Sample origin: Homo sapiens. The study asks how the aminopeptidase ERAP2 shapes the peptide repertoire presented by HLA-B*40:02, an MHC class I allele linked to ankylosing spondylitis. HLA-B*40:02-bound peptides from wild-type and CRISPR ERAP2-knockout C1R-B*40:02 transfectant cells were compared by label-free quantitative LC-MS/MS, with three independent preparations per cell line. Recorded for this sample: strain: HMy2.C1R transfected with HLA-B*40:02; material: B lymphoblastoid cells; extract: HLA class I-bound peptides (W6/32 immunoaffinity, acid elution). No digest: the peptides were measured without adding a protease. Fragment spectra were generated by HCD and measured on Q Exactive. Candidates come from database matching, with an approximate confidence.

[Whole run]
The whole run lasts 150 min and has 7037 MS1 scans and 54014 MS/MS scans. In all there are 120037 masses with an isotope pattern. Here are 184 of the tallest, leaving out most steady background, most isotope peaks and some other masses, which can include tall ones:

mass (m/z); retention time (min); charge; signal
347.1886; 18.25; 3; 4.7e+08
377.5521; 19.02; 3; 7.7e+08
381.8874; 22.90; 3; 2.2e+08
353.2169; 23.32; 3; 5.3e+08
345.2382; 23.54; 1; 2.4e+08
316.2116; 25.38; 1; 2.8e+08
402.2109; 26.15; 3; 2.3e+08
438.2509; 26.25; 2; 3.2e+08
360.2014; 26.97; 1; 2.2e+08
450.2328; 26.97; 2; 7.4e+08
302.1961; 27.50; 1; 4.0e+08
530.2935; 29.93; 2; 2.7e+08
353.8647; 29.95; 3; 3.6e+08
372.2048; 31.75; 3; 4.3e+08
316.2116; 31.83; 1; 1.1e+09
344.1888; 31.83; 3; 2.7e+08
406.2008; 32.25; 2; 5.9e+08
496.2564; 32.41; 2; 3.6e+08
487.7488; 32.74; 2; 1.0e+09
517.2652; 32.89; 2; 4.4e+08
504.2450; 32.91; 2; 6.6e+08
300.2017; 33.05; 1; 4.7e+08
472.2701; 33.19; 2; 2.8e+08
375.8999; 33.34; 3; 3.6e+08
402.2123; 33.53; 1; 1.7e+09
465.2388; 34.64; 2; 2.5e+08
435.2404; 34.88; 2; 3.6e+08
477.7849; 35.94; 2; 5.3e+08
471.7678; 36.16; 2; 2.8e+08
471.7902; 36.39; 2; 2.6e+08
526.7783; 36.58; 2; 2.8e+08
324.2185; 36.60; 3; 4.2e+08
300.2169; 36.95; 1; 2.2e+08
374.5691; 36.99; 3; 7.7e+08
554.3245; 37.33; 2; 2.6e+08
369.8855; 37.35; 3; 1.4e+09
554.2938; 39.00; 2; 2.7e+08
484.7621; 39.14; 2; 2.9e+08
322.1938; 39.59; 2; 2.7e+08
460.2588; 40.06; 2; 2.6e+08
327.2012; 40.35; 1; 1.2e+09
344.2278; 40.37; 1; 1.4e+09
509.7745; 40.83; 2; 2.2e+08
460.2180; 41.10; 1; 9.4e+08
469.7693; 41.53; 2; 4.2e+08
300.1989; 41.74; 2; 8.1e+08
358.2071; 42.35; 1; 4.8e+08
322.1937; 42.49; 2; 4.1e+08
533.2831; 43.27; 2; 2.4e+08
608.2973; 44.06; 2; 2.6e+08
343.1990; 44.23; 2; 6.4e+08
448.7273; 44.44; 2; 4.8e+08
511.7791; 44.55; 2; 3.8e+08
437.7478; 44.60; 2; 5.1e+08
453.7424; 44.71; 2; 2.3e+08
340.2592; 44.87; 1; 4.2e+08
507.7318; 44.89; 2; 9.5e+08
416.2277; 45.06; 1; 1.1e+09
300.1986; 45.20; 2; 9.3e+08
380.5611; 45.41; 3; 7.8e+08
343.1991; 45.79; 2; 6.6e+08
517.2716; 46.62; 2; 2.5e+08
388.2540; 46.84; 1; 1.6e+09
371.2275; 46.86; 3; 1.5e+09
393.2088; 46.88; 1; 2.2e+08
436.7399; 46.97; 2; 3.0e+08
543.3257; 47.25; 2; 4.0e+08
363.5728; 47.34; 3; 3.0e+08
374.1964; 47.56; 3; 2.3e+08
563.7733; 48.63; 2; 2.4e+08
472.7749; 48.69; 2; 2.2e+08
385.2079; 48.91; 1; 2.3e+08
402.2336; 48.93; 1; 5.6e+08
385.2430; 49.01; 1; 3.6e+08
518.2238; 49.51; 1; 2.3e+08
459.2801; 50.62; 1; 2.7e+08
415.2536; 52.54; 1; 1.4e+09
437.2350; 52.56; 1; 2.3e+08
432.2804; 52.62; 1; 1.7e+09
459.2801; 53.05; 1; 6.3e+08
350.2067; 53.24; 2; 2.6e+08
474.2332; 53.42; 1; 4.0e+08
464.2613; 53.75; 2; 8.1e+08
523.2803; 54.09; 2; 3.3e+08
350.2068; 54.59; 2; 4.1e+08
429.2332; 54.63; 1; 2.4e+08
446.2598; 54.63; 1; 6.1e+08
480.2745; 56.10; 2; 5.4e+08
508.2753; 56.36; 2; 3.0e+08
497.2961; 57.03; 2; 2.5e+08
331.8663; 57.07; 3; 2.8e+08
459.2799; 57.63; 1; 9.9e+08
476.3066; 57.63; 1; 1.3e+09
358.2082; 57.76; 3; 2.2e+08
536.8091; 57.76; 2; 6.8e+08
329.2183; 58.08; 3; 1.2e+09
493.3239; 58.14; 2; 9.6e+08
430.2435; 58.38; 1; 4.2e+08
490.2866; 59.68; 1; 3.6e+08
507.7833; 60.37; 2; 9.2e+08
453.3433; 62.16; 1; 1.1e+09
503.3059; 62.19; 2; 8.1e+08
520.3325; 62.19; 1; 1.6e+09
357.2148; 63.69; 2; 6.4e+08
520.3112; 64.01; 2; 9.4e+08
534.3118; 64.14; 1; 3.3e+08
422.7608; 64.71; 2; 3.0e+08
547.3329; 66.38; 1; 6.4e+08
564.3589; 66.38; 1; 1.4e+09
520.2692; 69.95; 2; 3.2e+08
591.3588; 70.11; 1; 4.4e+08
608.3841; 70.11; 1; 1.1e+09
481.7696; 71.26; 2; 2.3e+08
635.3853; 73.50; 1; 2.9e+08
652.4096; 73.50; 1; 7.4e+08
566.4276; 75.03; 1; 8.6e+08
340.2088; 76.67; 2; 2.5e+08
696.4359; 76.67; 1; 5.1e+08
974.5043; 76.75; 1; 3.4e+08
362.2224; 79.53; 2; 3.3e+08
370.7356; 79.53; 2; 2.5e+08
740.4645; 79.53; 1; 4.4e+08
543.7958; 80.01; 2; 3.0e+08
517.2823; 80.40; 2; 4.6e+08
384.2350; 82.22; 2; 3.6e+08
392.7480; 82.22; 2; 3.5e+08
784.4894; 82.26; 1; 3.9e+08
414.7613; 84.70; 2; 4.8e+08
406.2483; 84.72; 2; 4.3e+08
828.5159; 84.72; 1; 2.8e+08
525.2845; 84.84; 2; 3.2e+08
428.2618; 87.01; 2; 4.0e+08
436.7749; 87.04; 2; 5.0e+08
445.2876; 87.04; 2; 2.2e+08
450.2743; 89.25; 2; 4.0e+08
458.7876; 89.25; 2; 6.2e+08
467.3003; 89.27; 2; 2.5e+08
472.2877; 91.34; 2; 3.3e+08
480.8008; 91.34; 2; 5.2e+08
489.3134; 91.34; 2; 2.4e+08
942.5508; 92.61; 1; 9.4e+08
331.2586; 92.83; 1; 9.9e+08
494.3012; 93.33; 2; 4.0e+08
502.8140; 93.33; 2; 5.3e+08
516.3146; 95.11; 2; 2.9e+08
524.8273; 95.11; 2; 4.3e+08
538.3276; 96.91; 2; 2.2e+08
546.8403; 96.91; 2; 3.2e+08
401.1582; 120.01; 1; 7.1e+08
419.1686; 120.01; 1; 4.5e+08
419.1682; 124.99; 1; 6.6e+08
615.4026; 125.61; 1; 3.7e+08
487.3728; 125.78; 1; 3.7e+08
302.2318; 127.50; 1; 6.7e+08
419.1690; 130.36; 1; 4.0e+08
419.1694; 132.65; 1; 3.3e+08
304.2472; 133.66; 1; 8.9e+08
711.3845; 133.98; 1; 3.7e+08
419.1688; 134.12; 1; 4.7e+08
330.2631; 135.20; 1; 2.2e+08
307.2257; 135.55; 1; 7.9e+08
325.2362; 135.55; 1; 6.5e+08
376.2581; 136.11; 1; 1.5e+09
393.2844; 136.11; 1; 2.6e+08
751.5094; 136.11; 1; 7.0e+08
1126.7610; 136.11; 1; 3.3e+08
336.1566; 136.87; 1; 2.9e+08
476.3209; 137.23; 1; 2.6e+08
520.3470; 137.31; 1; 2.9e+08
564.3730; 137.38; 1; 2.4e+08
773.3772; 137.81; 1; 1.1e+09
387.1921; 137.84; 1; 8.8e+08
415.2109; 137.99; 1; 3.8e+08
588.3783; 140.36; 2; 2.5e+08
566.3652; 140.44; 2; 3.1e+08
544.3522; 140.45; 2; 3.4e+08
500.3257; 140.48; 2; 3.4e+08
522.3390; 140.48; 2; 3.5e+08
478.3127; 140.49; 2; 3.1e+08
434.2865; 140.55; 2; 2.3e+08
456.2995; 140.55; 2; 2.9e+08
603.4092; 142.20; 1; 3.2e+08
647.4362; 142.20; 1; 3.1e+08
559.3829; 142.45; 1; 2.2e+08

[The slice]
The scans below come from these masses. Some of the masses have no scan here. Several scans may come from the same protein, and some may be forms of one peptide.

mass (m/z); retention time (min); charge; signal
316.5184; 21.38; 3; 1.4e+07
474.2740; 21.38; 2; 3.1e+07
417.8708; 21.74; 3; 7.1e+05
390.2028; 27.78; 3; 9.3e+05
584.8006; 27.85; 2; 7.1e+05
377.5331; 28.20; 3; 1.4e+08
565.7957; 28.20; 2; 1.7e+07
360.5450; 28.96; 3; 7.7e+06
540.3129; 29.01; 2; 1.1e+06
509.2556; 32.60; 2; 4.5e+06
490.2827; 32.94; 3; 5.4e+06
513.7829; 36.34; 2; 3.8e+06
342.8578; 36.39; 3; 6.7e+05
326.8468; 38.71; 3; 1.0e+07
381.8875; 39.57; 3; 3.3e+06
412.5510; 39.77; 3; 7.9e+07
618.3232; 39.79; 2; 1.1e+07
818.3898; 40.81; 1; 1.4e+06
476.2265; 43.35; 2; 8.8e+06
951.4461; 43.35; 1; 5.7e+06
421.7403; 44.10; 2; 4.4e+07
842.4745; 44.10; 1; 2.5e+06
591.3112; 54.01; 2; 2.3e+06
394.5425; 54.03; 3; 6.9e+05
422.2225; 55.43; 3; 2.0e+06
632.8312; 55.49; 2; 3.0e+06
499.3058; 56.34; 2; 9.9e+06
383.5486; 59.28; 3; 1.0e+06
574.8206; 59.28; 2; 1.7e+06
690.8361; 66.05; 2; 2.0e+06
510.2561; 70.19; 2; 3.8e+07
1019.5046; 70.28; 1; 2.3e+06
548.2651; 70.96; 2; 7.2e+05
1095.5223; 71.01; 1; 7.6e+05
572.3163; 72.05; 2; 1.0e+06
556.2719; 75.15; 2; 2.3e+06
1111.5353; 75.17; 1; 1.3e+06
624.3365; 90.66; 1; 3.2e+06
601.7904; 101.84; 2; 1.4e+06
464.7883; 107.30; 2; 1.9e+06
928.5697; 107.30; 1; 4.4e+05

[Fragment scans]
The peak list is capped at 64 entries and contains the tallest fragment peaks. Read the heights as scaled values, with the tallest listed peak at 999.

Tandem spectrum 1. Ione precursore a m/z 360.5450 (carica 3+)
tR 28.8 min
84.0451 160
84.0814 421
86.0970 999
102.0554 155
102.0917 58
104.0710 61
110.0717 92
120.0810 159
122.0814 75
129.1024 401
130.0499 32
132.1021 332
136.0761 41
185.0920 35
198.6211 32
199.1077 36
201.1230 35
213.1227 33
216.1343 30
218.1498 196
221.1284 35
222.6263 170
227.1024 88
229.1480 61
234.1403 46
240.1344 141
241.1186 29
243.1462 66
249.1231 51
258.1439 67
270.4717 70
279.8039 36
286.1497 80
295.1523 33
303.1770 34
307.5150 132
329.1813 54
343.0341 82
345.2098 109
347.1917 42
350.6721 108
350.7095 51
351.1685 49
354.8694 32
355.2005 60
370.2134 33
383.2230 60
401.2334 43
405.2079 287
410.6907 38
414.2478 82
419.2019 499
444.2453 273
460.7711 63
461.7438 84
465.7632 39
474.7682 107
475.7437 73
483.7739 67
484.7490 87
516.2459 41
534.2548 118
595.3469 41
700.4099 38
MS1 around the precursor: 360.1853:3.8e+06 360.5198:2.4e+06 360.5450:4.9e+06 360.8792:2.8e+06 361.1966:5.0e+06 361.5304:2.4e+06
Plausible peptides:
1. REKASKTFL (prob. 99%)
Source protein: Lysine-specific demethylase 5C (KDM5C, P41229) (or a close relative)
Peak assignments: 132.1021 [y1]; 595.3469 [y5]; 286.1497 [b2]; 414.2478 [b3]; 243.1462 [b4^2]; 700.4099 [b6]; 350.7095 [b6^2]; 401.2334 [b7^2]; 474.7682 [b8^2]; 198.6211 [b3-18^2]; 234.1403 [b4-18^2]; 465.7632 [b8-18^2]; 354.8694 [parent-17^3]; 329.1813 [internal EKA]; 84.0451 [imm E-18]; 84.0814 [imm K-17]; 86.0970 [imm L/I]; 102.0554 [imm E]; 120.0810 [imm F]

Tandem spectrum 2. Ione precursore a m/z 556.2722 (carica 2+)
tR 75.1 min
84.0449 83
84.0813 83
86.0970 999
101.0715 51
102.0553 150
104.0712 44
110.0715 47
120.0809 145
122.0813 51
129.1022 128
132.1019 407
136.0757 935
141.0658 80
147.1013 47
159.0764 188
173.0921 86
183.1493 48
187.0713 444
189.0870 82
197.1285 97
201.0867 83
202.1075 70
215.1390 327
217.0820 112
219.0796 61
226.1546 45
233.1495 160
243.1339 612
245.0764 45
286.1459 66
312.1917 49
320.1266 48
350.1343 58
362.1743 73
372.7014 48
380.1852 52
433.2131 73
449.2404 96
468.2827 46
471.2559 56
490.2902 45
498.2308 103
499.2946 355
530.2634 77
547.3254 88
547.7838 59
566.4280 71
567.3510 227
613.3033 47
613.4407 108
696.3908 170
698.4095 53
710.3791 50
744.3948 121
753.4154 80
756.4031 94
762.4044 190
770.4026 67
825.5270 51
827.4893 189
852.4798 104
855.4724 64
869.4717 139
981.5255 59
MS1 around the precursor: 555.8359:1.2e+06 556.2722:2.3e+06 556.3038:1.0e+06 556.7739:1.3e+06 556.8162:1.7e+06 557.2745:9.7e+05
Plausible peptides:
1. GEYPLTAM(ox)TL (prob. 99%)
Source protein: WD repeat-containing protein 74 (WDR74, Q6RFH5)
Peak assignments: 132.1019 [y1]; 233.1495 [y2]; 380.1852 [y3]; 762.4044 [y7]; 187.0713 [b2]; 350.1343 [b3]; 215.1390 [y2-18]; 362.1743 [y3-18]; 433.2131 [y4-18]; 698.4095 [y7-64]; 744.3948 [y7-18]; 159.0764 [a2]; 173.0921 [internal TA]; 219.0796 [internal AM(ox)]; 312.1917 [internal PLT]; 320.1266 [internal TAM(ox)]; 530.2634 [internal PLTAM(ox)]; 84.0449 [imm E-18]; 86.0970 [imm L/I]; 102.0553 [imm E]; 136.0757 [imm Y]

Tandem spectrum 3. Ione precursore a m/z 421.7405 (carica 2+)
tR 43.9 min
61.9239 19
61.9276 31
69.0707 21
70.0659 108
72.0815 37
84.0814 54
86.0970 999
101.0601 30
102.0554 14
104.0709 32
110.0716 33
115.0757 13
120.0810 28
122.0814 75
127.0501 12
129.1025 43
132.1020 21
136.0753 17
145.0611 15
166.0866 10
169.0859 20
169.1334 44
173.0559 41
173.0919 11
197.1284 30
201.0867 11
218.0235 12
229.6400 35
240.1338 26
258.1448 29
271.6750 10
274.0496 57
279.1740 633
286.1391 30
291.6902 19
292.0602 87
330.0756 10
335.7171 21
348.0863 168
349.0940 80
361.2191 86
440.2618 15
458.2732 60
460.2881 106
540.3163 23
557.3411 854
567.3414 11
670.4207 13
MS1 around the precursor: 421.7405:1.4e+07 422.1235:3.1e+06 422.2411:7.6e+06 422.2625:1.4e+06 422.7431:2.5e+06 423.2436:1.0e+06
Plausible peptides:
1. GDIPVSRV (prob. 95%)
Source protein: ADP-ribosylation factor-binding protein GGA2 (GGA2, Q9UJY4)
Peak assignments: 361.2191 [y3]; 460.2881 [y4]; 557.3411 [y5]; 279.1740 [y5^2]; 670.4207 [y6]; 335.7171 [y6^2]; 173.0559 [b2]; 286.1391 [b3]; 540.3163 [y5-17]; 145.0611 [a2]; 258.1448 [a3]; 169.1334 [internal PV-28]; 197.1284 [internal PV]; 440.2618 [internal PVSR]; 70.0659 [imm P]; 72.0815 [imm V]; 86.0970 [imm L/I]

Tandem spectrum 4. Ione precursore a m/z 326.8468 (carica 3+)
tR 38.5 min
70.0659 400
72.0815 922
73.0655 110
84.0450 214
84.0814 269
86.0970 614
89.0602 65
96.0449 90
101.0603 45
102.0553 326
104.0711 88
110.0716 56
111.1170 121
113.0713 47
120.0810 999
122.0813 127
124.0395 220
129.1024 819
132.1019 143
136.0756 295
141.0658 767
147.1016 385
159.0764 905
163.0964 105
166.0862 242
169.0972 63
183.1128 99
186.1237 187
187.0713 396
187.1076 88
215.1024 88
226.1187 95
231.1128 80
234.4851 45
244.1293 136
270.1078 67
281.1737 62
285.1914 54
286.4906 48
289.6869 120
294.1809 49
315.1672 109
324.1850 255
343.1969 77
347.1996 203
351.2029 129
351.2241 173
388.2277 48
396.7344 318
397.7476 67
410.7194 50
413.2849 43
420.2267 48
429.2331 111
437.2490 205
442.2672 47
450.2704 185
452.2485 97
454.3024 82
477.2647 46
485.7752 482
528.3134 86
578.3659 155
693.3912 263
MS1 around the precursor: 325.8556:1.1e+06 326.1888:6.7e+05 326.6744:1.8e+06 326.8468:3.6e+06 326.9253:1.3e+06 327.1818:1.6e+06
Plausible peptides:
1. GEVDKVGKF (prob. 99%)
Source protein: Sacsin (SACS, Q9NZJ4)
Peak assignments: 166.0862 [y1]; 294.1809 [y2]; 351.2029 [y3]; 450.2704 [y4]; 578.3659 [y5]; 289.6869 [y5^2]; 693.3912 [y6]; 347.1996 [y6^2]; 396.7344 [y7^2]; 187.0713 [b2]; 281.1737 [y5-17^2]; 452.2485 [y8-18^2]; 159.0764 [a2]; 285.1914 [internal KVG]; 343.1969 [internal VDK]; 413.2849 [internal KVGK]; 442.2672 [internal VDKV]; 72.0815 [imm V]; 84.0450 [imm E-18]; 84.0814 [imm K-17]; 102.0553 [imm E]; 120.0810 [imm F]

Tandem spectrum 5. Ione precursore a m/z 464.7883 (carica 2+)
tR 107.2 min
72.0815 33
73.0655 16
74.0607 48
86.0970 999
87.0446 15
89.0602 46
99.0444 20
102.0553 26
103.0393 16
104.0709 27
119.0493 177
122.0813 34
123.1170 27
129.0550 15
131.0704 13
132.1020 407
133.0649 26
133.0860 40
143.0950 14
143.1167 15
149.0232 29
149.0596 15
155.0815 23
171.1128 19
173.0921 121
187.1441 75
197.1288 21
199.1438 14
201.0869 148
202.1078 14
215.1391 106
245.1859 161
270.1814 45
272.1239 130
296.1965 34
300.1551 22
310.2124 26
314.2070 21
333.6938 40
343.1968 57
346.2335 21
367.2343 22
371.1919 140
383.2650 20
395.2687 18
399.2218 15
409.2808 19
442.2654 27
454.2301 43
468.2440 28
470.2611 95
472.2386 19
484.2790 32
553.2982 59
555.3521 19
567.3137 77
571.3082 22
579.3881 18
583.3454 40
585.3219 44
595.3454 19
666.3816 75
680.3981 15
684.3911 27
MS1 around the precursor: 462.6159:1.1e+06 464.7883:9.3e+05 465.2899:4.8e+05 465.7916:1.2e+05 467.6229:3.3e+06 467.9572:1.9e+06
Plausible peptides:
1. AEAVVLTLL (prob. 95%)
Source protein: GPI-anchor transamidase component GPAA1 (GPAA1, O43292)
Peak assignments: 132.1020 [y1]; 245.1859 [y2]; 346.2335 [y3]; 201.0869 [b2]; 272.1239 [b3]; 371.1919 [b4]; 470.2611 [b5]; 583.3454 [b6]; 684.3911 [b7]; 666.3816 [b7-18]; 173.0921 [a2]; 343.1968 [a4]; 442.2654 [a5]; 555.3521 [a6]; 143.1167 [internal AV-28]; 171.1128 [internal AV]; 187.1441 [internal LT-28]; 197.1288 [internal LT-18]; 199.1438 [internal VV]; 215.1391 [internal LT]; 270.1814 [internal AVV]; 296.1965 [internal VLT-18]; 300.1551 [internal EAV]; 314.2070 [internal VLT]; 383.2650 [internal AVVL]; 399.2218 [internal EAVV]; 72.0815 [imm V]; 74.0607 [imm T]; 86.0970 [imm L/I]; 102.0553 [imm E]

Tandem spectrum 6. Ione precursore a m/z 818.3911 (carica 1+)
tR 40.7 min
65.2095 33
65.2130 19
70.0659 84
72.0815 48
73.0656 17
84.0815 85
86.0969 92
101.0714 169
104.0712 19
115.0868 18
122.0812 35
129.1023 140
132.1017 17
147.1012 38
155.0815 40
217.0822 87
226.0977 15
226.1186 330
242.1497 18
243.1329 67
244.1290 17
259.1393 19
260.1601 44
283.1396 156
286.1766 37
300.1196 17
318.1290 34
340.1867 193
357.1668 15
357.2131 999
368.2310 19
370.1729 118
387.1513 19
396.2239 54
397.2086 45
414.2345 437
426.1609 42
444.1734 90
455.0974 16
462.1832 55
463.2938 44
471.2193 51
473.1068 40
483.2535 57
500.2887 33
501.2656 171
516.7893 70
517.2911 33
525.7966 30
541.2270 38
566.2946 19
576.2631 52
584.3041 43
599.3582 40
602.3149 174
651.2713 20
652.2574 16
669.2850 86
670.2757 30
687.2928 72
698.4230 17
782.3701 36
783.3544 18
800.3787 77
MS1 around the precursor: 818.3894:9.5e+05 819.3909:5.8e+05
Plausible peptides:
1. SETSGPQI (prob. 99%)
Source protein: Nuclear migration protein nudC (NUDC, Q9Y266)
Peak assignments: 132.1017 [y1]; 260.1601 [y2]; 357.2131 [y3]; 414.2345 [y4]; 501.2656 [y5]; 602.3149 [y6]; 217.0822 [b2]; 318.1290 [b3]; 462.1832 [b5]; 687.2928 [b7]; 242.1497 [y2-18]; 396.2239 [y4-18]; 397.2086 [y4-17]; 483.2535 [y5-18]; 584.3041 [y6-18]; 387.1513 [b4-18]; 444.1734 [b5-18]; 541.2270 [b6-18]; 669.2850 [b7-18]; 800.3787 [parent-18]; 155.0815 [internal GP]; 226.1186 [internal PQ]; 283.1396 [internal GPQ]; 370.1729 [internal SGPQ]; 70.0659 [imm P]; 86.0969 [imm L/I]; 101.0714 [imm Q]

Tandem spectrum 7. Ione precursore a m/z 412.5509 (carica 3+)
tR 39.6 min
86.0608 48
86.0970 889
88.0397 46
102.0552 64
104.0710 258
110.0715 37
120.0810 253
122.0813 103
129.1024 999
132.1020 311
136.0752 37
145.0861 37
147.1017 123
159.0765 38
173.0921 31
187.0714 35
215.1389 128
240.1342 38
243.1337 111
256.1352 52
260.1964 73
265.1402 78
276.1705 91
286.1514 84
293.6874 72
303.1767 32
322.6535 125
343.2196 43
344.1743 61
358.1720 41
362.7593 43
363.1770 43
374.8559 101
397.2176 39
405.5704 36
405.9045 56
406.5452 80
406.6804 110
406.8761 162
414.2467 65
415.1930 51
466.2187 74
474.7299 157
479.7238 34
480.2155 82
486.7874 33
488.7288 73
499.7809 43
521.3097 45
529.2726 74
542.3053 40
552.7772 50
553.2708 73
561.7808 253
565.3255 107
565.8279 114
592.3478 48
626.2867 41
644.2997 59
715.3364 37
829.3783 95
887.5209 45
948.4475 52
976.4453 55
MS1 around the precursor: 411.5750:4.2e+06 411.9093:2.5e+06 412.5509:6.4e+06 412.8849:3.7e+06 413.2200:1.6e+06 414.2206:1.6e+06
Plausible peptides:
1. REKDDANFKL (prob. 99%)
Source protein: E3 ubiquitin-protein ligase BRE1B (RNF40, O75150) (or a close relative)
Peak assignments: 132.1020 [y1]; 260.1964 [y2]; 521.3097 [y4]; 592.3478 [y5]; 286.1514 [b2]; 414.2467 [b3]; 529.2726 [b4]; 265.1402 [b4^2]; 644.2997 [b5]; 322.6535 [b5^2]; 715.3364 [b6]; 358.1720 [b6^2]; 829.3783 [b7]; 415.1930 [b7^2]; 976.4453 [b8]; 488.7288 [b8^2]; 552.7772 [b9^2]; 397.2176 [b3-17]; 256.1352 [b4-18^2]; 626.2867 [b5-18]; 406.6804 [b7-17^2]; 479.7238 [b8-18^2]; 480.2155 [b8-17^2]; 948.4475 [a8]; 406.5452 [parent-18^3]; 406.8761 [parent-17^3]; 159.0765 [internal DA-28]; 187.0714 [internal DA]; 276.1705 [internal FK]; 86.0970 [imm L/I]; 88.0397 [imm D]; 102.0552 [imm E]; 120.0810 [imm F]

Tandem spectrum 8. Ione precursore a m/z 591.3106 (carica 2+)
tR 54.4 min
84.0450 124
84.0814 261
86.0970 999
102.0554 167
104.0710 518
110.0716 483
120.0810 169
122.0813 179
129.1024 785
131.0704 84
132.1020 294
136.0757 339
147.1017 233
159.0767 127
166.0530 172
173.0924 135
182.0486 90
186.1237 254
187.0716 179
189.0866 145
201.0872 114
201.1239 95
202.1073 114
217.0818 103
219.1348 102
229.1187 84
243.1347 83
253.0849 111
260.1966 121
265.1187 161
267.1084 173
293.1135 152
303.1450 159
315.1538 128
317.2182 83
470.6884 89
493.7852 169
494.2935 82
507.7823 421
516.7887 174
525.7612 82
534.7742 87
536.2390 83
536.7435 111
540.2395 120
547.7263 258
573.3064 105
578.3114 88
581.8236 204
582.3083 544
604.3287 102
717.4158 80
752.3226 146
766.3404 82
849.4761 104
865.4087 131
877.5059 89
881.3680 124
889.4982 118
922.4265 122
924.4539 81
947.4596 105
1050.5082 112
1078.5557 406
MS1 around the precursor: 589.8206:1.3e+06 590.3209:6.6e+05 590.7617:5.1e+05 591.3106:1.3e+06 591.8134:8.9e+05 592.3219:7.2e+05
Plausible peptides:
1. HELNEEIGKL (prob. 99%)
Source protein: Putative RNA-binding protein Luc7-like 2 (LUC7L2, Q9Y383) (or a close relative)
Peak assignments: 132.1020 [y1]; 260.1966 [y2]; 317.2182 [y3]; 267.1084 [b2]; 752.3226 [b6]; 865.4087 [b7]; 922.4265 [b8]; 525.7612 [b9^2]; 582.3083 [parent-18^2]; 84.0450 [imm E-18]; 84.0814 [imm K-17]; 86.0970 [imm L/I]; 102.0554 [imm E]; 110.0716 [imm H]

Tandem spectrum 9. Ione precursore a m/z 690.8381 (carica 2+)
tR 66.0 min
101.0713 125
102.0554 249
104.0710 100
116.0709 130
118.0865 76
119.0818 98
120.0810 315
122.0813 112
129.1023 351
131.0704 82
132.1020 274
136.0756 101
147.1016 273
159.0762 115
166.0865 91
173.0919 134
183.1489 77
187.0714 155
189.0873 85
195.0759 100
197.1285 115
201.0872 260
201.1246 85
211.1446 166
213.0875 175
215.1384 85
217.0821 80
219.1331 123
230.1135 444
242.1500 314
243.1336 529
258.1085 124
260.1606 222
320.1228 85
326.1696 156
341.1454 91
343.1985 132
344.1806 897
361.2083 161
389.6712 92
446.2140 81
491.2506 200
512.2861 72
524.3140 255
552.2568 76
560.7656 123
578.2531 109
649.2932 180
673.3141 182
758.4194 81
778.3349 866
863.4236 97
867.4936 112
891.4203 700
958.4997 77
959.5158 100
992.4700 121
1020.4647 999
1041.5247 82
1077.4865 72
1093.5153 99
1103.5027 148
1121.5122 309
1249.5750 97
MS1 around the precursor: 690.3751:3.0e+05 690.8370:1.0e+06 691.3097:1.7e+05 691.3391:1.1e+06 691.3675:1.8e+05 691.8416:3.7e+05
Plausible peptides:
1. REYEAELETQL (prob. 99%)
Source protein: Nuclear distribution protein nudE homolog 1 (NDE1, Q9NXR1)
Peak assignments: 132.1020 [y1]; 260.1606 [y2]; 361.2083 [y3]; 578.2531 [b4]; 649.2932 [b5]; 778.3349 [b6]; 389.6712 [b6^2]; 891.4203 [b7]; 446.2140 [b7^2]; 1020.4647 [b8]; 1121.5122 [b9]; 1249.5750 [b10]; 242.1500 [y2-18]; 243.1336 [y2-17]; 343.1985 [y3-18]; 344.1806 [y3-17]; 1103.5027 [b9-18]; 552.2568 [b9-18^2]; 863.4236 [a7]; 992.4700 [a8]; 1093.5153 [a9]; 173.0919 [internal EA-28]; 201.0872 [internal EA]; 230.1135 [internal TQ]; 101.0713 [imm Q]; 102.0554 [imm E]; 136.0756 [imm Y]

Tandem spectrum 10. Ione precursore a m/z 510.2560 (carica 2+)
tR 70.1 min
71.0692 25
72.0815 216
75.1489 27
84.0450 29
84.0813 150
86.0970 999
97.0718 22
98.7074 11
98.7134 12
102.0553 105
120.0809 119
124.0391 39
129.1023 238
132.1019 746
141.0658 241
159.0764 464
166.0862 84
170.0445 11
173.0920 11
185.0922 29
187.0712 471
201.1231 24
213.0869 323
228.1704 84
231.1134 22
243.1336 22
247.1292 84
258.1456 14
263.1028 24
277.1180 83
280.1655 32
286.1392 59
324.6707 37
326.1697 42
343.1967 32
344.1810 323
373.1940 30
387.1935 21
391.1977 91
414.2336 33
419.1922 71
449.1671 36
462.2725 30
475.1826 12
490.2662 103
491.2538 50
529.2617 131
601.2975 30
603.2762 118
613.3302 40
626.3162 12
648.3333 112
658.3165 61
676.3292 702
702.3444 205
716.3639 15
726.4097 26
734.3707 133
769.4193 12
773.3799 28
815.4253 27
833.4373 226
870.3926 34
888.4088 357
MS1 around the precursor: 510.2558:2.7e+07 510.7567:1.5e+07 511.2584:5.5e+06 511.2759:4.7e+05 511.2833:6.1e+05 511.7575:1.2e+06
Plausible peptides:
1. GEVKDFPDL (prob. 99%)
Source protein: ADP-ribosylation factor-binding protein GGA2 (GGA2, Q9UJY4)
Peak assignments: 132.1019 [y1]; 247.1292 [y2]; 344.1810 [y3]; 491.2538 [y4]; 734.3707 [y6]; 833.4373 [y7]; 187.0712 [b2]; 286.1392 [b3]; 414.2336 [b4]; 529.2617 [b5]; 676.3292 [b6]; 773.3799 [b7]; 387.1935 [b7^2]; 888.4088 [b8]; 326.1697 [y3-18]; 716.3639 [y6-18]; 815.4253 [y7-18]; 658.3165 [b6-18]; 870.3926 [b8-18]; 159.0764 [a2]; 258.1456 [a3]; 648.3333 [a6]; 185.0922 [internal PD-28]; 213.0869 [internal PD]; 228.1704 [internal VK]; 263.1028 [internal DF]; 343.1967 [internal VKD]; 391.1977 [internal KDF]; 475.1826 [internal DFPD]; 490.2662 [internal VKDF]; 72.0815 [imm V]; 84.0450 [imm E-18]; 84.0813 [imm K-17]; 86.0970 [imm L/I]; 102.0553 [imm E]; 120.0809 [imm F]

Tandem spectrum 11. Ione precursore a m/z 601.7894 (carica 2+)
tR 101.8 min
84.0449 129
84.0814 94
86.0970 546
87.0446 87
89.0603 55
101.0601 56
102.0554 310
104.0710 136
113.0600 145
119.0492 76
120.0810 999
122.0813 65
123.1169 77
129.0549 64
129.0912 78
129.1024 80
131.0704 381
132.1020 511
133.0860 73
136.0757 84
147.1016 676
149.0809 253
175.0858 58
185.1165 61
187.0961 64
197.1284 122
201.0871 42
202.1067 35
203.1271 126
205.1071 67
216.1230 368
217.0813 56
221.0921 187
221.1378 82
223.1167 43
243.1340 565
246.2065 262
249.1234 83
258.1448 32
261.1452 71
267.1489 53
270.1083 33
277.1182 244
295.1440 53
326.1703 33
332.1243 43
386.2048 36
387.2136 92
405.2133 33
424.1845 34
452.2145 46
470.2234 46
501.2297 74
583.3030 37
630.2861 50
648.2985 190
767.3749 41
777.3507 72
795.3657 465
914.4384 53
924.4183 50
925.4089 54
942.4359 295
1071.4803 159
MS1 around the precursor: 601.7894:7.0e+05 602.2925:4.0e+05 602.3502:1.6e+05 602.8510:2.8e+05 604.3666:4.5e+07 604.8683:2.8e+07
Plausible peptides:
1. KEQDFFFEL (prob. 99%)
Source protein: Putative RNA-binding protein Luc7-like 2 (LUC7L2, Q9Y383)
Peak assignments: 132.1020 [y1]; 261.1452 [y2]; 258.1448 [b2]; 386.2048 [b3]; 501.2297 [b4]; 648.2985 [b5]; 795.3657 [b6]; 942.4359 [b7]; 1071.4803 [b8]; 243.1340 [y2-18]; 630.2861 [b5-18]; 777.3507 [b6-18]; 924.4183 [b7-18]; 925.4089 [b7-17]; 767.3749 [a6]; 914.4384 [a7]; 249.1234 [internal FE-28]; 267.1489 [internal FF-28]; 277.1182 [internal FE]; 295.1440 [internal FF]; 424.1845 [internal FFE]; 84.0449 [imm E-18]; 84.0814 [imm K-17]; 86.0970 [imm L/I]; 102.0554 [imm E]; 120.0810 [imm F]

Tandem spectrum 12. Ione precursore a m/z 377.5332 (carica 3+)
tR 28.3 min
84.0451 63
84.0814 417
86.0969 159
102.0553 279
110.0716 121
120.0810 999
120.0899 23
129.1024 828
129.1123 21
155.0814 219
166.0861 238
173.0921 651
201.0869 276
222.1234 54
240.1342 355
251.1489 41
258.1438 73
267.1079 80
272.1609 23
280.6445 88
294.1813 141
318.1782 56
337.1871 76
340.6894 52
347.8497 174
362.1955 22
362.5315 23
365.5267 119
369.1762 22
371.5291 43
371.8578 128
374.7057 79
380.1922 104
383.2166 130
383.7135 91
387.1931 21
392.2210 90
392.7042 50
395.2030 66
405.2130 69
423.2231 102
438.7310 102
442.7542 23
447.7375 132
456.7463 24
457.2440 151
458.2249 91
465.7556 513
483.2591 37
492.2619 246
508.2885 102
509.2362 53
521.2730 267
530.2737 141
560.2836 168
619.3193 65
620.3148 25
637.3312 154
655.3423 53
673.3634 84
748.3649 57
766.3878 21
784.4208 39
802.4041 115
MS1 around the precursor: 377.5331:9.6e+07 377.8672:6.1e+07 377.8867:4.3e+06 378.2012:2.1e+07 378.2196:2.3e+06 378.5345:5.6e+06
Plausible peptides:
1. AEKELHEKF (prob. 99%)
Source protein: Septin-11 (SEPTIN11, Q9NVA2) (or a close relative)
Peak assignments: 166.0861 [y1]; 294.1813 [y2]; 423.2231 [y3]; 560.2836 [y4]; 280.6445 [y4^2]; 673.3634 [y5]; 337.1871 [y5^2]; 802.4041 [y6]; 465.7556 [y7^2]; 530.2737 [y8^2]; 201.0869 [b2]; 458.2249 [b4]; 483.2591 [b8^2]; 405.2130 [y3-18]; 392.7042 [y6-18^2]; 456.7463 [y7-18^2]; 457.2440 [y7-17^2]; 521.2730 [y8-18^2]; 173.0921 [a2]; 371.5291 [parent-18^3]; 371.8578 [parent-17^3]; 240.1342 [internal EK-18]; 251.1489 [internal LH]; 258.1438 [internal EK]; 267.1079 [internal HE]; 380.1922 [internal ELH]; 395.2030 [internal HEK]; 508.2885 [internal KELH]; 509.2362 [internal ELHE]; 84.0451 [imm E-18]; 84.0814 [imm K-17]; 86.0969 [imm L/I]; 102.0553 [imm E]; 110.0716 [imm H]; 120.0810 [imm F]

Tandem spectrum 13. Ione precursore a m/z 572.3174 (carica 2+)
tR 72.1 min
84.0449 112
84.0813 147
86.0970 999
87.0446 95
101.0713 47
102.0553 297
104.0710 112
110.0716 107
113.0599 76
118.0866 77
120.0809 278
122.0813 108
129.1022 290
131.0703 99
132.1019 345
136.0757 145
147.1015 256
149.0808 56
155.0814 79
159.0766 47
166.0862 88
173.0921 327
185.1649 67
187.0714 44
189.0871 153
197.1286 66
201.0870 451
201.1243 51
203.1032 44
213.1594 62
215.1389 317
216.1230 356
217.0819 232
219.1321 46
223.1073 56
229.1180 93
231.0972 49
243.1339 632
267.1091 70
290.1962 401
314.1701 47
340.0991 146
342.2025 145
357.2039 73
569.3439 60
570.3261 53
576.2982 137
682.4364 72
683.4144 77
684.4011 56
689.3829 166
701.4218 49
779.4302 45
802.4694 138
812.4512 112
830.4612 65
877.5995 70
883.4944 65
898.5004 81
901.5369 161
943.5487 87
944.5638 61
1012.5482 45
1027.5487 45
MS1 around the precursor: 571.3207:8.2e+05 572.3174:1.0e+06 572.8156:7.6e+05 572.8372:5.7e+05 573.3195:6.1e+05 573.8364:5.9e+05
Plausible peptides:
1. AELEKLQAEL (prob. 99%)
Source protein: E3 ubiquitin-protein ligase BRE1B (RNF40, O75150)
Peak assignments: 132.1019 [y1]; 701.4218 [y6]; 830.4612 [y7]; 943.5487 [y8]; 201.0870 [b2]; 314.1701 [b3]; 684.4011 [b6]; 812.4512 [b7]; 883.4944 [b8]; 243.1339 [y2-18]; 683.4144 [y6-18]; 342.2025 [y6-18^2]; 173.0921 [a2]; 84.0449 [imm E-18]; 84.0813 [imm K-17]; 86.0970 [imm L/I]; 101.0713 [imm Q]; 102.0553 [imm E]

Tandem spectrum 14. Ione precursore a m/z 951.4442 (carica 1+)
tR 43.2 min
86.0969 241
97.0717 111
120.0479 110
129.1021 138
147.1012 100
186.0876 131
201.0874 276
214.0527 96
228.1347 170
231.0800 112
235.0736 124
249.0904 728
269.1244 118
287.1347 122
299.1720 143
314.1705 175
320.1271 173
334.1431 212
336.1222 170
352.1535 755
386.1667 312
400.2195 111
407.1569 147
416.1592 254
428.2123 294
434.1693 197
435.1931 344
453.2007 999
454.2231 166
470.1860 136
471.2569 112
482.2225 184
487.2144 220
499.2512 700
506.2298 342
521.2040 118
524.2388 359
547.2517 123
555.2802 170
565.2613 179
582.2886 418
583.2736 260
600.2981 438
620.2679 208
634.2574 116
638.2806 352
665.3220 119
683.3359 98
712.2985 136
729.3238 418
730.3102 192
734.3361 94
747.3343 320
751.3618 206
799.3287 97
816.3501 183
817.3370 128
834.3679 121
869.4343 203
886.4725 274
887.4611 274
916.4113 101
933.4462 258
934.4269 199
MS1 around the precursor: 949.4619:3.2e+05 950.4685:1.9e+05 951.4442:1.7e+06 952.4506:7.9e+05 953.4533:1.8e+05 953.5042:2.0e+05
Plausible peptides:
1. AEINATM(ox)SV (prob. 99%)
Source protein: Septin-11 (SEPTIN11, Q9NVA2)
Peak assignments: 352.1535 [y3]; 453.2007 [y4]; 524.2388 [y5]; 638.2806 [y6]; 751.3618 [y7]; 201.0874 [b2]; 314.1705 [b3]; 428.2123 [b4]; 499.2512 [b5]; 600.2981 [b6]; 747.3343 [b7]; 834.3679 [b8]; 334.1431 [y3-18]; 435.1931 [y4-18]; 506.2298 [y5-18]; 620.2679 [y6-18]; 734.3361 [y7-17]; 482.2225 [b5-17]; 582.2886 [b6-18]; 583.2736 [b6-17]; 683.3359 [b7-64]; 729.3238 [b7-18]; 730.3102 [b7-17]; 816.3501 [b8-18]; 817.3370 [b8-17]; 400.2195 [a4]; 471.2569 [a5]; 186.0876 [internal NA]; 228.1347 [internal IN]; 231.0800 [internal TM(ox)-18]; 235.0736 [internal M(ox)S]; 249.0904 [internal TM(ox)]; 269.1244 [internal NAT-18]; 287.1347 [internal NAT]; 299.1720 [internal INA]; 320.1271 [internal ATM(ox)]; 336.1222 [internal TM(ox)S]; 407.1569 [internal ATM(ox)S]; 434.1693 [internal NATM(ox)]; 86.0969 [imm L/I]

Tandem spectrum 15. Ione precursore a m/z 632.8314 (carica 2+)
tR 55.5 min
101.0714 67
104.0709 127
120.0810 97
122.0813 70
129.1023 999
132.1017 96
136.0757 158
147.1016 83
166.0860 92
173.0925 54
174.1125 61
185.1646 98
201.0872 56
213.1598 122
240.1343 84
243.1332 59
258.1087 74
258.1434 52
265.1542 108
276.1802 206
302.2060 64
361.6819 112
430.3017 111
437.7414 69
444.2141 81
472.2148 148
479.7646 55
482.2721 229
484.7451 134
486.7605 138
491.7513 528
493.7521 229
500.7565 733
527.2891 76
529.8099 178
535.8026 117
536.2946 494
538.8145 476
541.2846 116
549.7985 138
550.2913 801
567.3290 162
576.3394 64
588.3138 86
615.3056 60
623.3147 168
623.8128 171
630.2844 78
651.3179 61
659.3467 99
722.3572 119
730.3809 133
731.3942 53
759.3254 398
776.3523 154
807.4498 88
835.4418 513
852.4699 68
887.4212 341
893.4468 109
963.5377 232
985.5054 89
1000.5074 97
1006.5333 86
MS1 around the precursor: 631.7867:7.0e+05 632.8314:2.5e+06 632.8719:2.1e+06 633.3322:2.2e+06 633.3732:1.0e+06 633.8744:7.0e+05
Plausible peptides:
1. READGTEKLVF (prob. 99%)
Source protein: Sacsin (SACS, Q9NZJ4)
Peak assignments: 166.0860 [y1]; 265.1542 [y2]; 472.2148 [b4]; 630.2844 [b6]; 759.3254 [b7]; 887.4212 [b8]; 444.2141 [b8^2]; 1000.5074 [b9]; 500.7565 [b9^2]; 550.2913 [b10^2]; 491.7513 [b9-18^2]; 541.2846 [b10-18^2]; 120.0810 [imm F]
Likely also present: REHVEAIKIGL (2+, m/z 632.87): 132.1017 [y1]; 302.2060 [y3]; 430.3017 [y4]; 651.3179 [b5]; 722.3572 [b6]; 835.4418 [b7]; 963.5377 [b8]

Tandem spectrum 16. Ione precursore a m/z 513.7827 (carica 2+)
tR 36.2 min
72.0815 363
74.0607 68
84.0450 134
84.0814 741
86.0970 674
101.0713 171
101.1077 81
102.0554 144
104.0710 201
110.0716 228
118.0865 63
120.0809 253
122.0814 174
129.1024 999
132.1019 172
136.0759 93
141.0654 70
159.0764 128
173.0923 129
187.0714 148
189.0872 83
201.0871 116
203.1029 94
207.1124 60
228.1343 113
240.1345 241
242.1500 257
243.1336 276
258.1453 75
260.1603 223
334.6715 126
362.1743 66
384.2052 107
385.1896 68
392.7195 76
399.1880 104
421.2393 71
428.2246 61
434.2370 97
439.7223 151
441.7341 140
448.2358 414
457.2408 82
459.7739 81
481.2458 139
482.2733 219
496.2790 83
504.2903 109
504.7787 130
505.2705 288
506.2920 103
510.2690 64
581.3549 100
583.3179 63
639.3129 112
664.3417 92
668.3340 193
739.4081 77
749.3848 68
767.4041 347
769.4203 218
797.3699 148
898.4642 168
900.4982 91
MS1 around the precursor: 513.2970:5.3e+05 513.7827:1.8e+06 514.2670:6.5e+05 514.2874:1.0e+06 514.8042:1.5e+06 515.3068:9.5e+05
Plausible peptides:
1. KESVSHVQL (prob. 99%)
Source protein: WD repeat-containing protein 27 (WDR27, A2RRH5)
Peak assignments: 132.1019 [y1]; 260.1603 [y2]; 583.3179 [y5]; 769.4203 [y7]; 898.4642 [y8]; 258.1453 [b2]; 668.3340 [b6]; 334.6715 [b6^2]; 767.4041 [b7]; 384.2052 [b7^2]; 448.2358 [b8^2]; 242.1500 [y2-18]; 243.1336 [y2-17]; 240.1345 [b2-18]; 439.7223 [b8-17^2]; 101.1077 [a1]; 739.4081 [a7]; 504.7787 [parent-18^2]; 505.2705 [parent-17^2]; 228.1343 [internal VQ]; 72.0815 [imm V]; 84.0450 [imm E-18]; 84.0814 [imm K-17]; 86.0970 [imm L/I]; 101.0713 [imm Q]; 102.0554 [imm E]; 110.0716 [imm H]

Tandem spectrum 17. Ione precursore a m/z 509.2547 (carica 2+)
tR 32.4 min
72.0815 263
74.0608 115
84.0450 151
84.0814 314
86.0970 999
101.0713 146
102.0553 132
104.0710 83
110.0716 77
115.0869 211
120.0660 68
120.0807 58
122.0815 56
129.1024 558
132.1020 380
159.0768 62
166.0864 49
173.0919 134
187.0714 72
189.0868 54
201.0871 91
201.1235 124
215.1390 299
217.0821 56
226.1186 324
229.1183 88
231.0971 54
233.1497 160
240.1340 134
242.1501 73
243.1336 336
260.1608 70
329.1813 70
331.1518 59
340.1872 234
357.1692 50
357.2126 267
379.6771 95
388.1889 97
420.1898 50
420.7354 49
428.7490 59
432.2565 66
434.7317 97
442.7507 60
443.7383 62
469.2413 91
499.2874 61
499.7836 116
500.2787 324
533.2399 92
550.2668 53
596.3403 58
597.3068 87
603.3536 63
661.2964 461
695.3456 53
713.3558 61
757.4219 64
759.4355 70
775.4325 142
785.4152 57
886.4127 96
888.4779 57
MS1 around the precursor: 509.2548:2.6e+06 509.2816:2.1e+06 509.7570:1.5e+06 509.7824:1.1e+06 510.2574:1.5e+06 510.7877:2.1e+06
Plausible peptides:
1. KEAGM(ox)QPQL (prob. 99%)
Source protein: Hypoxia up-regulated protein 1 (HYOU1, Q9Y4L1)
Peak assignments: 132.1020 [y1]; 260.1608 [y2]; 357.2126 [y3]; 329.1813 [b3]; 533.2399 [b5]; 661.2964 [b6]; 331.1518 [b6^2]; 379.6771 [b7^2]; 886.4127 [b8]; 242.1501 [y2-18]; 243.1336 [y2-17]; 340.1872 [y3-17]; 240.1340 [b2-18]; 469.2413 [b5-64]; 84.0450 [imm E-18]; 84.0814 [imm K-17]; 86.0970 [imm L/I]; 101.0713 [imm Q]; 102.0553 [imm E]

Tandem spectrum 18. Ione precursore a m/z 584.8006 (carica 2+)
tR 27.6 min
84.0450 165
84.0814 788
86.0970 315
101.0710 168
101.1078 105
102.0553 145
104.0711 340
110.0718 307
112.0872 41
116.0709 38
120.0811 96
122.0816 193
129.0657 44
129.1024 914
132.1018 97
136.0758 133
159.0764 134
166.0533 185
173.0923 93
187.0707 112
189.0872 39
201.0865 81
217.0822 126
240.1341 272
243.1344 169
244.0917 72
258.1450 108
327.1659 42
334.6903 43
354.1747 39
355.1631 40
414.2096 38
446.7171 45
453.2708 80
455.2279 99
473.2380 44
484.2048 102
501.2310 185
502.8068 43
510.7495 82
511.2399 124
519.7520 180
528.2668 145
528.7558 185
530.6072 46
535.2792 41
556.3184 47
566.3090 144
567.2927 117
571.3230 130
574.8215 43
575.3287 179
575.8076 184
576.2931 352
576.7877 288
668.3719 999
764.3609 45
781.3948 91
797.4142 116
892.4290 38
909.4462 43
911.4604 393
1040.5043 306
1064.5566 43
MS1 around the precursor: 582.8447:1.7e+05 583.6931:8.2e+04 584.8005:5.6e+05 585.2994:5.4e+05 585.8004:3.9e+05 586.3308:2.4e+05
Plausible peptides:
1. KENEPPGREL (prob. 99%)
Source protein: Sororin (CDCA5, Q96FF9)
Peak assignments: 132.1018 [y1]; 571.3230 [y5]; 668.3719 [y6]; 334.6903 [y6^2]; 797.4142 [y7]; 911.4604 [y8]; 1040.5043 [y9]; 258.1450 [b2]; 501.2310 [b4]; 243.1344 [y2-18]; 240.1341 [b2-18]; 354.1747 [b3-18]; 355.1631 [b3-17]; 484.2048 [b4-17]; 101.1078 [a1]; 473.2380 [a4]; 576.2931 [parent-17^2]; 84.0450 [imm E-18]; 84.0814 [imm K-17]; 86.0970 [imm L/I]; 102.0553 [imm E]; 112.0872 [imm R-17]

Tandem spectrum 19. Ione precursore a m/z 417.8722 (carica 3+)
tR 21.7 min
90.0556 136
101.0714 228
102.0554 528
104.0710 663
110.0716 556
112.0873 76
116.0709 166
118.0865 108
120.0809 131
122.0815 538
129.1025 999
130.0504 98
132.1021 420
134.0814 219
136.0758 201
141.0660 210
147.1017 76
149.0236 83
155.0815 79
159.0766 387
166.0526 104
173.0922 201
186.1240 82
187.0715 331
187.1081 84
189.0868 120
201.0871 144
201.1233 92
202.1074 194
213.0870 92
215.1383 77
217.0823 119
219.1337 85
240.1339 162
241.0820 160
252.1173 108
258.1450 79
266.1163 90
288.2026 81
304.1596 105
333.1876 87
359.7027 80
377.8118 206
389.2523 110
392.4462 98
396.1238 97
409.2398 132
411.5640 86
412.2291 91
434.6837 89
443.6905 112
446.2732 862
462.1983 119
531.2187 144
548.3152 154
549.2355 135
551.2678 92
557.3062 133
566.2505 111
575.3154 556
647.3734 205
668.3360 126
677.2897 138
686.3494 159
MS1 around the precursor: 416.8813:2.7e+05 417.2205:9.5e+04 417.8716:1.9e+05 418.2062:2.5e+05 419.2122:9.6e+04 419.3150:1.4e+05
Plausible peptides:
1. KEM(ox)GSQEGTRL (prob. 99%)
Source protein: Telomerase-binding protein EST1A (SMG6, Q86US8)
Peak assignments: 132.1021 [y1]; 288.2026 [y2]; 389.2523 [y3]; 446.2732 [y4]; 575.3154 [y5]; 258.1450 [b2]; 462.1983 [b4]; 549.2355 [b5]; 677.2897 [b6]; 186.1240 [y3-18^2]; 557.3062 [y5-18]; 686.3494 [y6-17]; 240.1339 [b2-18]; 531.2187 [b5-18]; 266.1163 [b5-18^2]; 101.0714 [imm Q]; 102.0554 [imm E]; 112.0873 [imm R-17]

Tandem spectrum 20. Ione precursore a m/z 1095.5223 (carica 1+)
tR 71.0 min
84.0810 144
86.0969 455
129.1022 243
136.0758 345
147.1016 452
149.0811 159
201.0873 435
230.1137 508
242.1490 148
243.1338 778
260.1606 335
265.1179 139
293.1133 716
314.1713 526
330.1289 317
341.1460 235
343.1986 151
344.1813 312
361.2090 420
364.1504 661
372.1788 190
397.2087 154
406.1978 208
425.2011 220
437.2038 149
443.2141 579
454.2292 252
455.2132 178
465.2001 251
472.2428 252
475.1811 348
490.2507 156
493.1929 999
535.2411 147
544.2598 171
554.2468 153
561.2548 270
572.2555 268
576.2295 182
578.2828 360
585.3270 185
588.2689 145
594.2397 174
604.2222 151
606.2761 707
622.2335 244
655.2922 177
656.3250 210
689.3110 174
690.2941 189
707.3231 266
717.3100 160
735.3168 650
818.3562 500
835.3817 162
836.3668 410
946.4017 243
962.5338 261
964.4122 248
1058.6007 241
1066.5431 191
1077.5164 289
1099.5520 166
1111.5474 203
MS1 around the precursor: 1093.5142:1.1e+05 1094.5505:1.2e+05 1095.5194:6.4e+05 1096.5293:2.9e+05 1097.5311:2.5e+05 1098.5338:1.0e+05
Compared with scan 9, the neutral mass is about 285.15 Da lighter. Shared peaks include scan 9's y2 and y3. Moved by the same mass: that scan's b4 to 293.1133 (b2 here), b5 to 364.1504 (b3 here), b6 to 493.1929 (b4 here), b7 to 606.2761 (b5 here), b8 to 735.3168 (b6 here).
Plausible peptides:
1. YEAELETQL (prob. 99%)
Source protein: Nuclear distribution protein nudE homolog 1 (NDE1, Q9NXR1)
Peak assignments: 260.1606 [y2]; 361.2090 [y3]; 490.2507 [y4]; 293.1133 [b2]; 364.1504 [b3]; 493.1929 [b4]; 606.2761 [b5]; 735.3168 [b6]; 836.3668 [b7]; 242.1490 [y2-18]; 343.1986 [y3-18]; 472.2428 [y4-18]; 585.3270 [y5-18]; 475.1811 [b4-18]; 588.2689 [b5-18]; 717.3100 [b6-18]; 818.3562 [b7-18]; 265.1179 [a2]; 465.2001 [a4]; 578.2828 [a5]; 707.3231 [a6]; 1077.5164 [parent-18]; 201.0873 [internal EA]; 230.1137 [internal TQ]; 243.1338 [internal EL]; 314.1713 [internal AEL]; 330.1289 [internal EAE]; 344.1813 [internal LET]; 372.1788 [internal ELE]; 443.2141 [internal EAEL]; 86.0969 [imm L/I]; 136.0758 [imm Y]

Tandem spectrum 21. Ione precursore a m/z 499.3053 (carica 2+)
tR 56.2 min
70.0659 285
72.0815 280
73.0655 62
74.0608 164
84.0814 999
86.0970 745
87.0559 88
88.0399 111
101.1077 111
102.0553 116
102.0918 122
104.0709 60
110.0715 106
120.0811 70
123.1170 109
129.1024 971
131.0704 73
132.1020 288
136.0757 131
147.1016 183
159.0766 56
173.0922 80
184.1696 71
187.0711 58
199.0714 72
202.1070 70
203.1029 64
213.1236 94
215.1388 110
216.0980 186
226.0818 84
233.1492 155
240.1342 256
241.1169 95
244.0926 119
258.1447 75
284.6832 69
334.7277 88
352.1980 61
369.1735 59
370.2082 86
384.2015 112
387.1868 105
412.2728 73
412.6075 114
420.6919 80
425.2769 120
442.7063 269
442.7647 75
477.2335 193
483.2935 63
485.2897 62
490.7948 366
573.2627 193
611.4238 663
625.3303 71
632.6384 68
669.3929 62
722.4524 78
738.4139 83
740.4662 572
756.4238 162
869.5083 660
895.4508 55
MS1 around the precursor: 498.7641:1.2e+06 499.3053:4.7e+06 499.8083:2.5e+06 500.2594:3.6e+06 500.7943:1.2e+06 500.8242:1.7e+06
Plausible peptides:
1. KEEPIRLL (prob. 99%)
Source protein: Telomerase-binding protein EST1A (SMG6, Q86US8)
Peak assignments: 132.1020 [y1]; 611.4238 [y5]; 740.4662 [y6]; 869.5083 [y7]; 258.1447 [b2]; 387.1868 [b3]; 722.4524 [y6-18]; 240.1342 [b2-18]; 241.1169 [b2-17]; 369.1735 [b3-18]; 101.1077 [a1]; 490.7948 [parent-17^2]; 70.0659 [imm P]; 84.0814 [imm K-17]; 86.0970 [imm L/I]; 102.0553 [imm E]

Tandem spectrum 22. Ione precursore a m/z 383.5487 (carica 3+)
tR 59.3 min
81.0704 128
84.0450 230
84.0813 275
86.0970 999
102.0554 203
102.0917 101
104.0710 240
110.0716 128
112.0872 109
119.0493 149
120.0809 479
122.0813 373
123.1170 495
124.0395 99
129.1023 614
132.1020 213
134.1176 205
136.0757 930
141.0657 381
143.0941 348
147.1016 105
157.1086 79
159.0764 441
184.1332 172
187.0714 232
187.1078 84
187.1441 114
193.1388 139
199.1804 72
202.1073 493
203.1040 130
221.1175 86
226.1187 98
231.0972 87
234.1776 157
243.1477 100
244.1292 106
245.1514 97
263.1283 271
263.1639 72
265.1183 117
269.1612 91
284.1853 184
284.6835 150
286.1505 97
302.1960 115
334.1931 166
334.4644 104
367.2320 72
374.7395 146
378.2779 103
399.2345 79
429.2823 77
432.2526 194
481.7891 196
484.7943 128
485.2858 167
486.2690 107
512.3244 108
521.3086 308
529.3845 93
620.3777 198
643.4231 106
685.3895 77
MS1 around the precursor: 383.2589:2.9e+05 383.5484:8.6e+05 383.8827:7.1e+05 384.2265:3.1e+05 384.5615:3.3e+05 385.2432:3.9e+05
Against scan 4, the neutral mass is about 170.11 Da heavier. Recurring here: scan 4's b2. Moved by the same mass, divided by the ion's charge: scan 4's y3 to 521.3086 (y5 here), y4 to 620.3777 (y6 here), y5^2 to 374.7395 (y7^2 here), y6^2 to 432.2526 (y8^2 here), y7^2 to 481.7891 (y9^2 here).
Plausible peptides:
1. GEVDKVGKFGL (prob. 99%)
Source protein: Sacsin (SACS, Q9NZJ4)
Peak assignments: 132.1020 [y1]; 521.3086 [y5]; 620.3777 [y6]; 374.7395 [y7^2]; 432.2526 [y8^2]; 481.7891 [y9^2]; 187.0714 [b2]; 159.0764 [a2]; 84.0450 [imm E-18]; 84.0813 [imm K-17]; 86.0970 [imm L/I]; 102.0554 [imm E]; 120.0809 [imm F]

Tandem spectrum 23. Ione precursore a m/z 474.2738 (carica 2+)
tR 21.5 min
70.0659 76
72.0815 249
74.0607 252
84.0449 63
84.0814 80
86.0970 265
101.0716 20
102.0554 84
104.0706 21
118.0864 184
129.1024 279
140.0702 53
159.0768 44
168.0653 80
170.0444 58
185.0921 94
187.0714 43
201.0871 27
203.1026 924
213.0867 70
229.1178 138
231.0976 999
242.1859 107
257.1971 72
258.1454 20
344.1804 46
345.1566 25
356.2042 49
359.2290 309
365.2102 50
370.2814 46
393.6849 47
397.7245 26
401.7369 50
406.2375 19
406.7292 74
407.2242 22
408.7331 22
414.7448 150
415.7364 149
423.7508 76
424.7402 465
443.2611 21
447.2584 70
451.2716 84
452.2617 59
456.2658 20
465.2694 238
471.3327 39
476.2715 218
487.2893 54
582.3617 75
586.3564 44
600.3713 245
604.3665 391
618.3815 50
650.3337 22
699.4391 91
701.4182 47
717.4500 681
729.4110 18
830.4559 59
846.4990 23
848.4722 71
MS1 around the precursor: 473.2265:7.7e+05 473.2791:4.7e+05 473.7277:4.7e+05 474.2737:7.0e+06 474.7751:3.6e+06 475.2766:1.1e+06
Plausible peptides:
1. TEIKKTEV (prob. 99%)
Source protein: RuvB-like 1 (RUVBL1, Q9Y265)
Peak assignments: 118.0864 [y1]; 476.2715 [y4]; 604.3665 [y5]; 717.4500 [y6]; 359.2290 [y6^2]; 846.4990 [y7]; 423.7508 [y7^2]; 231.0976 [b2]; 344.1804 [b3]; 600.3713 [b5]; 701.4182 [b6]; 830.4559 [b7]; 415.7364 [b7^2]; 229.1178 [y2-18]; 586.3564 [y5-18]; 699.4391 [y6-18]; 414.7448 [y7-18^2]; 213.0867 [b2-18]; 582.3617 [b5-18]; 406.7292 [b7-18^2]; 407.2242 [b7-17^2]; 74.0607 [a1]; 203.1026 [a2]; 465.2694 [parent-18^2]; 242.1859 [internal IK]; 257.1971 [internal KK]; 370.2814 [internal IKK]; 471.3327 [internal IKKT]; 487.2893 [internal KKTE]; 72.0815 [imm V]; 84.0449 [imm E-18]; 84.0814 [imm K-17]; 86.0970 [imm L/I]; 102.0554 [imm E]

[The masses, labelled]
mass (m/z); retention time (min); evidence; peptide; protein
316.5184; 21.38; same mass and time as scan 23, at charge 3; TEIKKTEV; RUVBL1
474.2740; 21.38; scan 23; TEIKKTEV; RUVBL1
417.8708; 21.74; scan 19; KEM(ox)GSQEGTRL; SMG6
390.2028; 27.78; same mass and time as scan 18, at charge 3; KENEPPGREL; CDCA5
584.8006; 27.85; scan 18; KENEPPGREL; CDCA5
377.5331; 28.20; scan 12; AEKELHEKF; SEPTIN11 (or a close relative)
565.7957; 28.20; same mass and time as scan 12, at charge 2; AEKELHEKF; SEPTIN11 (or a close relative)
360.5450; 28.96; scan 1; REKASKTFL; KDM5C (or a close relative)
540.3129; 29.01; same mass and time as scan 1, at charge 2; REKASKTFL; KDM5C (or a close relative)
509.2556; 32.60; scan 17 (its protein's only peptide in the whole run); KEAGM(ox)QPQL; HYOU1 (rests on one peptide)
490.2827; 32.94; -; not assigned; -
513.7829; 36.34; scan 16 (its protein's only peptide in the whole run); KESVSHVQL; WDR27 (rests on one peptide)
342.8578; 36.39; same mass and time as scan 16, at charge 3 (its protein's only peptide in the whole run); KESVSHVQL; WDR27 (rests on one peptide)
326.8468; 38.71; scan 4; GEVDKVGKF; SACS
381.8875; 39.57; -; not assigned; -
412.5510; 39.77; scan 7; REKDDANFKL; RNF40 (or a close relative)
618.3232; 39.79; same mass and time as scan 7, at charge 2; REKDDANFKL; RNF40 (or a close relative)
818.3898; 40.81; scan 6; SETSGPQI; NUDC
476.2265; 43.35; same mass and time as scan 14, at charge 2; AEINATM(ox)SV; SEPTIN11
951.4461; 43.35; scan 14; AEINATM(ox)SV; SEPTIN11
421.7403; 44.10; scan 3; GDIPVSRV; GGA2
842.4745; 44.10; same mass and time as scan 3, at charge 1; GDIPVSRV; GGA2
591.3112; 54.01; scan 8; HELNEEIGKL; LUC7L2 (or a close relative)
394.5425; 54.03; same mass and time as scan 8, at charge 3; HELNEEIGKL; LUC7L2 (or a close relative)
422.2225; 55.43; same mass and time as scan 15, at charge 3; READGTEKLVF; SACS
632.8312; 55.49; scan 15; READGTEKLVF; SACS
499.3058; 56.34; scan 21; KEEPIRLL; SMG6
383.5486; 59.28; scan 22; GEVDKVGKFGL; SACS
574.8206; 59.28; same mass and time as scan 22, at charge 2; GEVDKVGKFGL; SACS
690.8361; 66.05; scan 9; REYEAELETQL; NDE1
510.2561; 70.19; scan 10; GEVKDFPDL; GGA2
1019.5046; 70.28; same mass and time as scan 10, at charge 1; GEVKDFPDL; GGA2
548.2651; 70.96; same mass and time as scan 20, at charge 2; YEAELETQL; NDE1
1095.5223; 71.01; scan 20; YEAELETQL; NDE1
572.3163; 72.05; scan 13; AELEKLQAEL; RNF40
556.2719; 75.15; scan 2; GEYPLTAM(ox)TL; WDR74
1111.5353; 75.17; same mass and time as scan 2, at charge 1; GEYPLTAM(ox)TL; WDR74
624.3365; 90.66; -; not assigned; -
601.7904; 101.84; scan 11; KEQDFFFEL; LUC7L2
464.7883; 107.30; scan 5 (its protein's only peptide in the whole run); AEAVVLTLL; GPAA1 (rests on one peptide)
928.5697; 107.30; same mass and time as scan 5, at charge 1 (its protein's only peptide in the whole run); AEAVVLTLL; GPAA1 (rests on one peptide)

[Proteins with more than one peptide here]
- Scans 3 and 10: 2 peptides of ADP-ribosylation factor-binding protein GGA2 (GGA2, Q9UJY4). These scans cover residues 329-336 and 599-607 of its 613 residues.
- Scans 4, 15 and 22: 3 peptides of Sacsin (SACS, Q9NZJ4). These scans cover residues 321-331 and 1548-1558 of its 4579 residues.
- Scans 7 and 13: 2 peptides of E3 ubiquitin-protein ligase BRE1B (RNF40, O75150). These scans cover residues 351-360 and 780-789 of its 1001 residues. 1 of the peptides could also come from a close relative.
- Scans 8 and 11: 2 peptides of Putative RNA-binding protein Luc7-like 2 (LUC7L2, Q9Y383). These scans cover residues 76-84 and 127-136 of its 392 residues. 1 of the peptides could also come from a close relative.
- Scans 9 and 20: 2 peptides of Nuclear distribution protein nudE homolog 1 (NDE1, Q9NXR1). These scans cover residues 44-54 of its 335 residues.
- Scans 12 and 14: 2 peptides of Septin-11 (SEPTIN11, Q9NVA2). These scans cover residues 222-230 and 359-367 of its 429 residues. 1 of the peptides could also come from a close relative.
- Scans 19 and 21: 2 peptides of Telomerase-binding protein EST1A (SMG6, Q86US8). These scans cover residues 1165-1175 and 1376-1383 of its 1419 residues.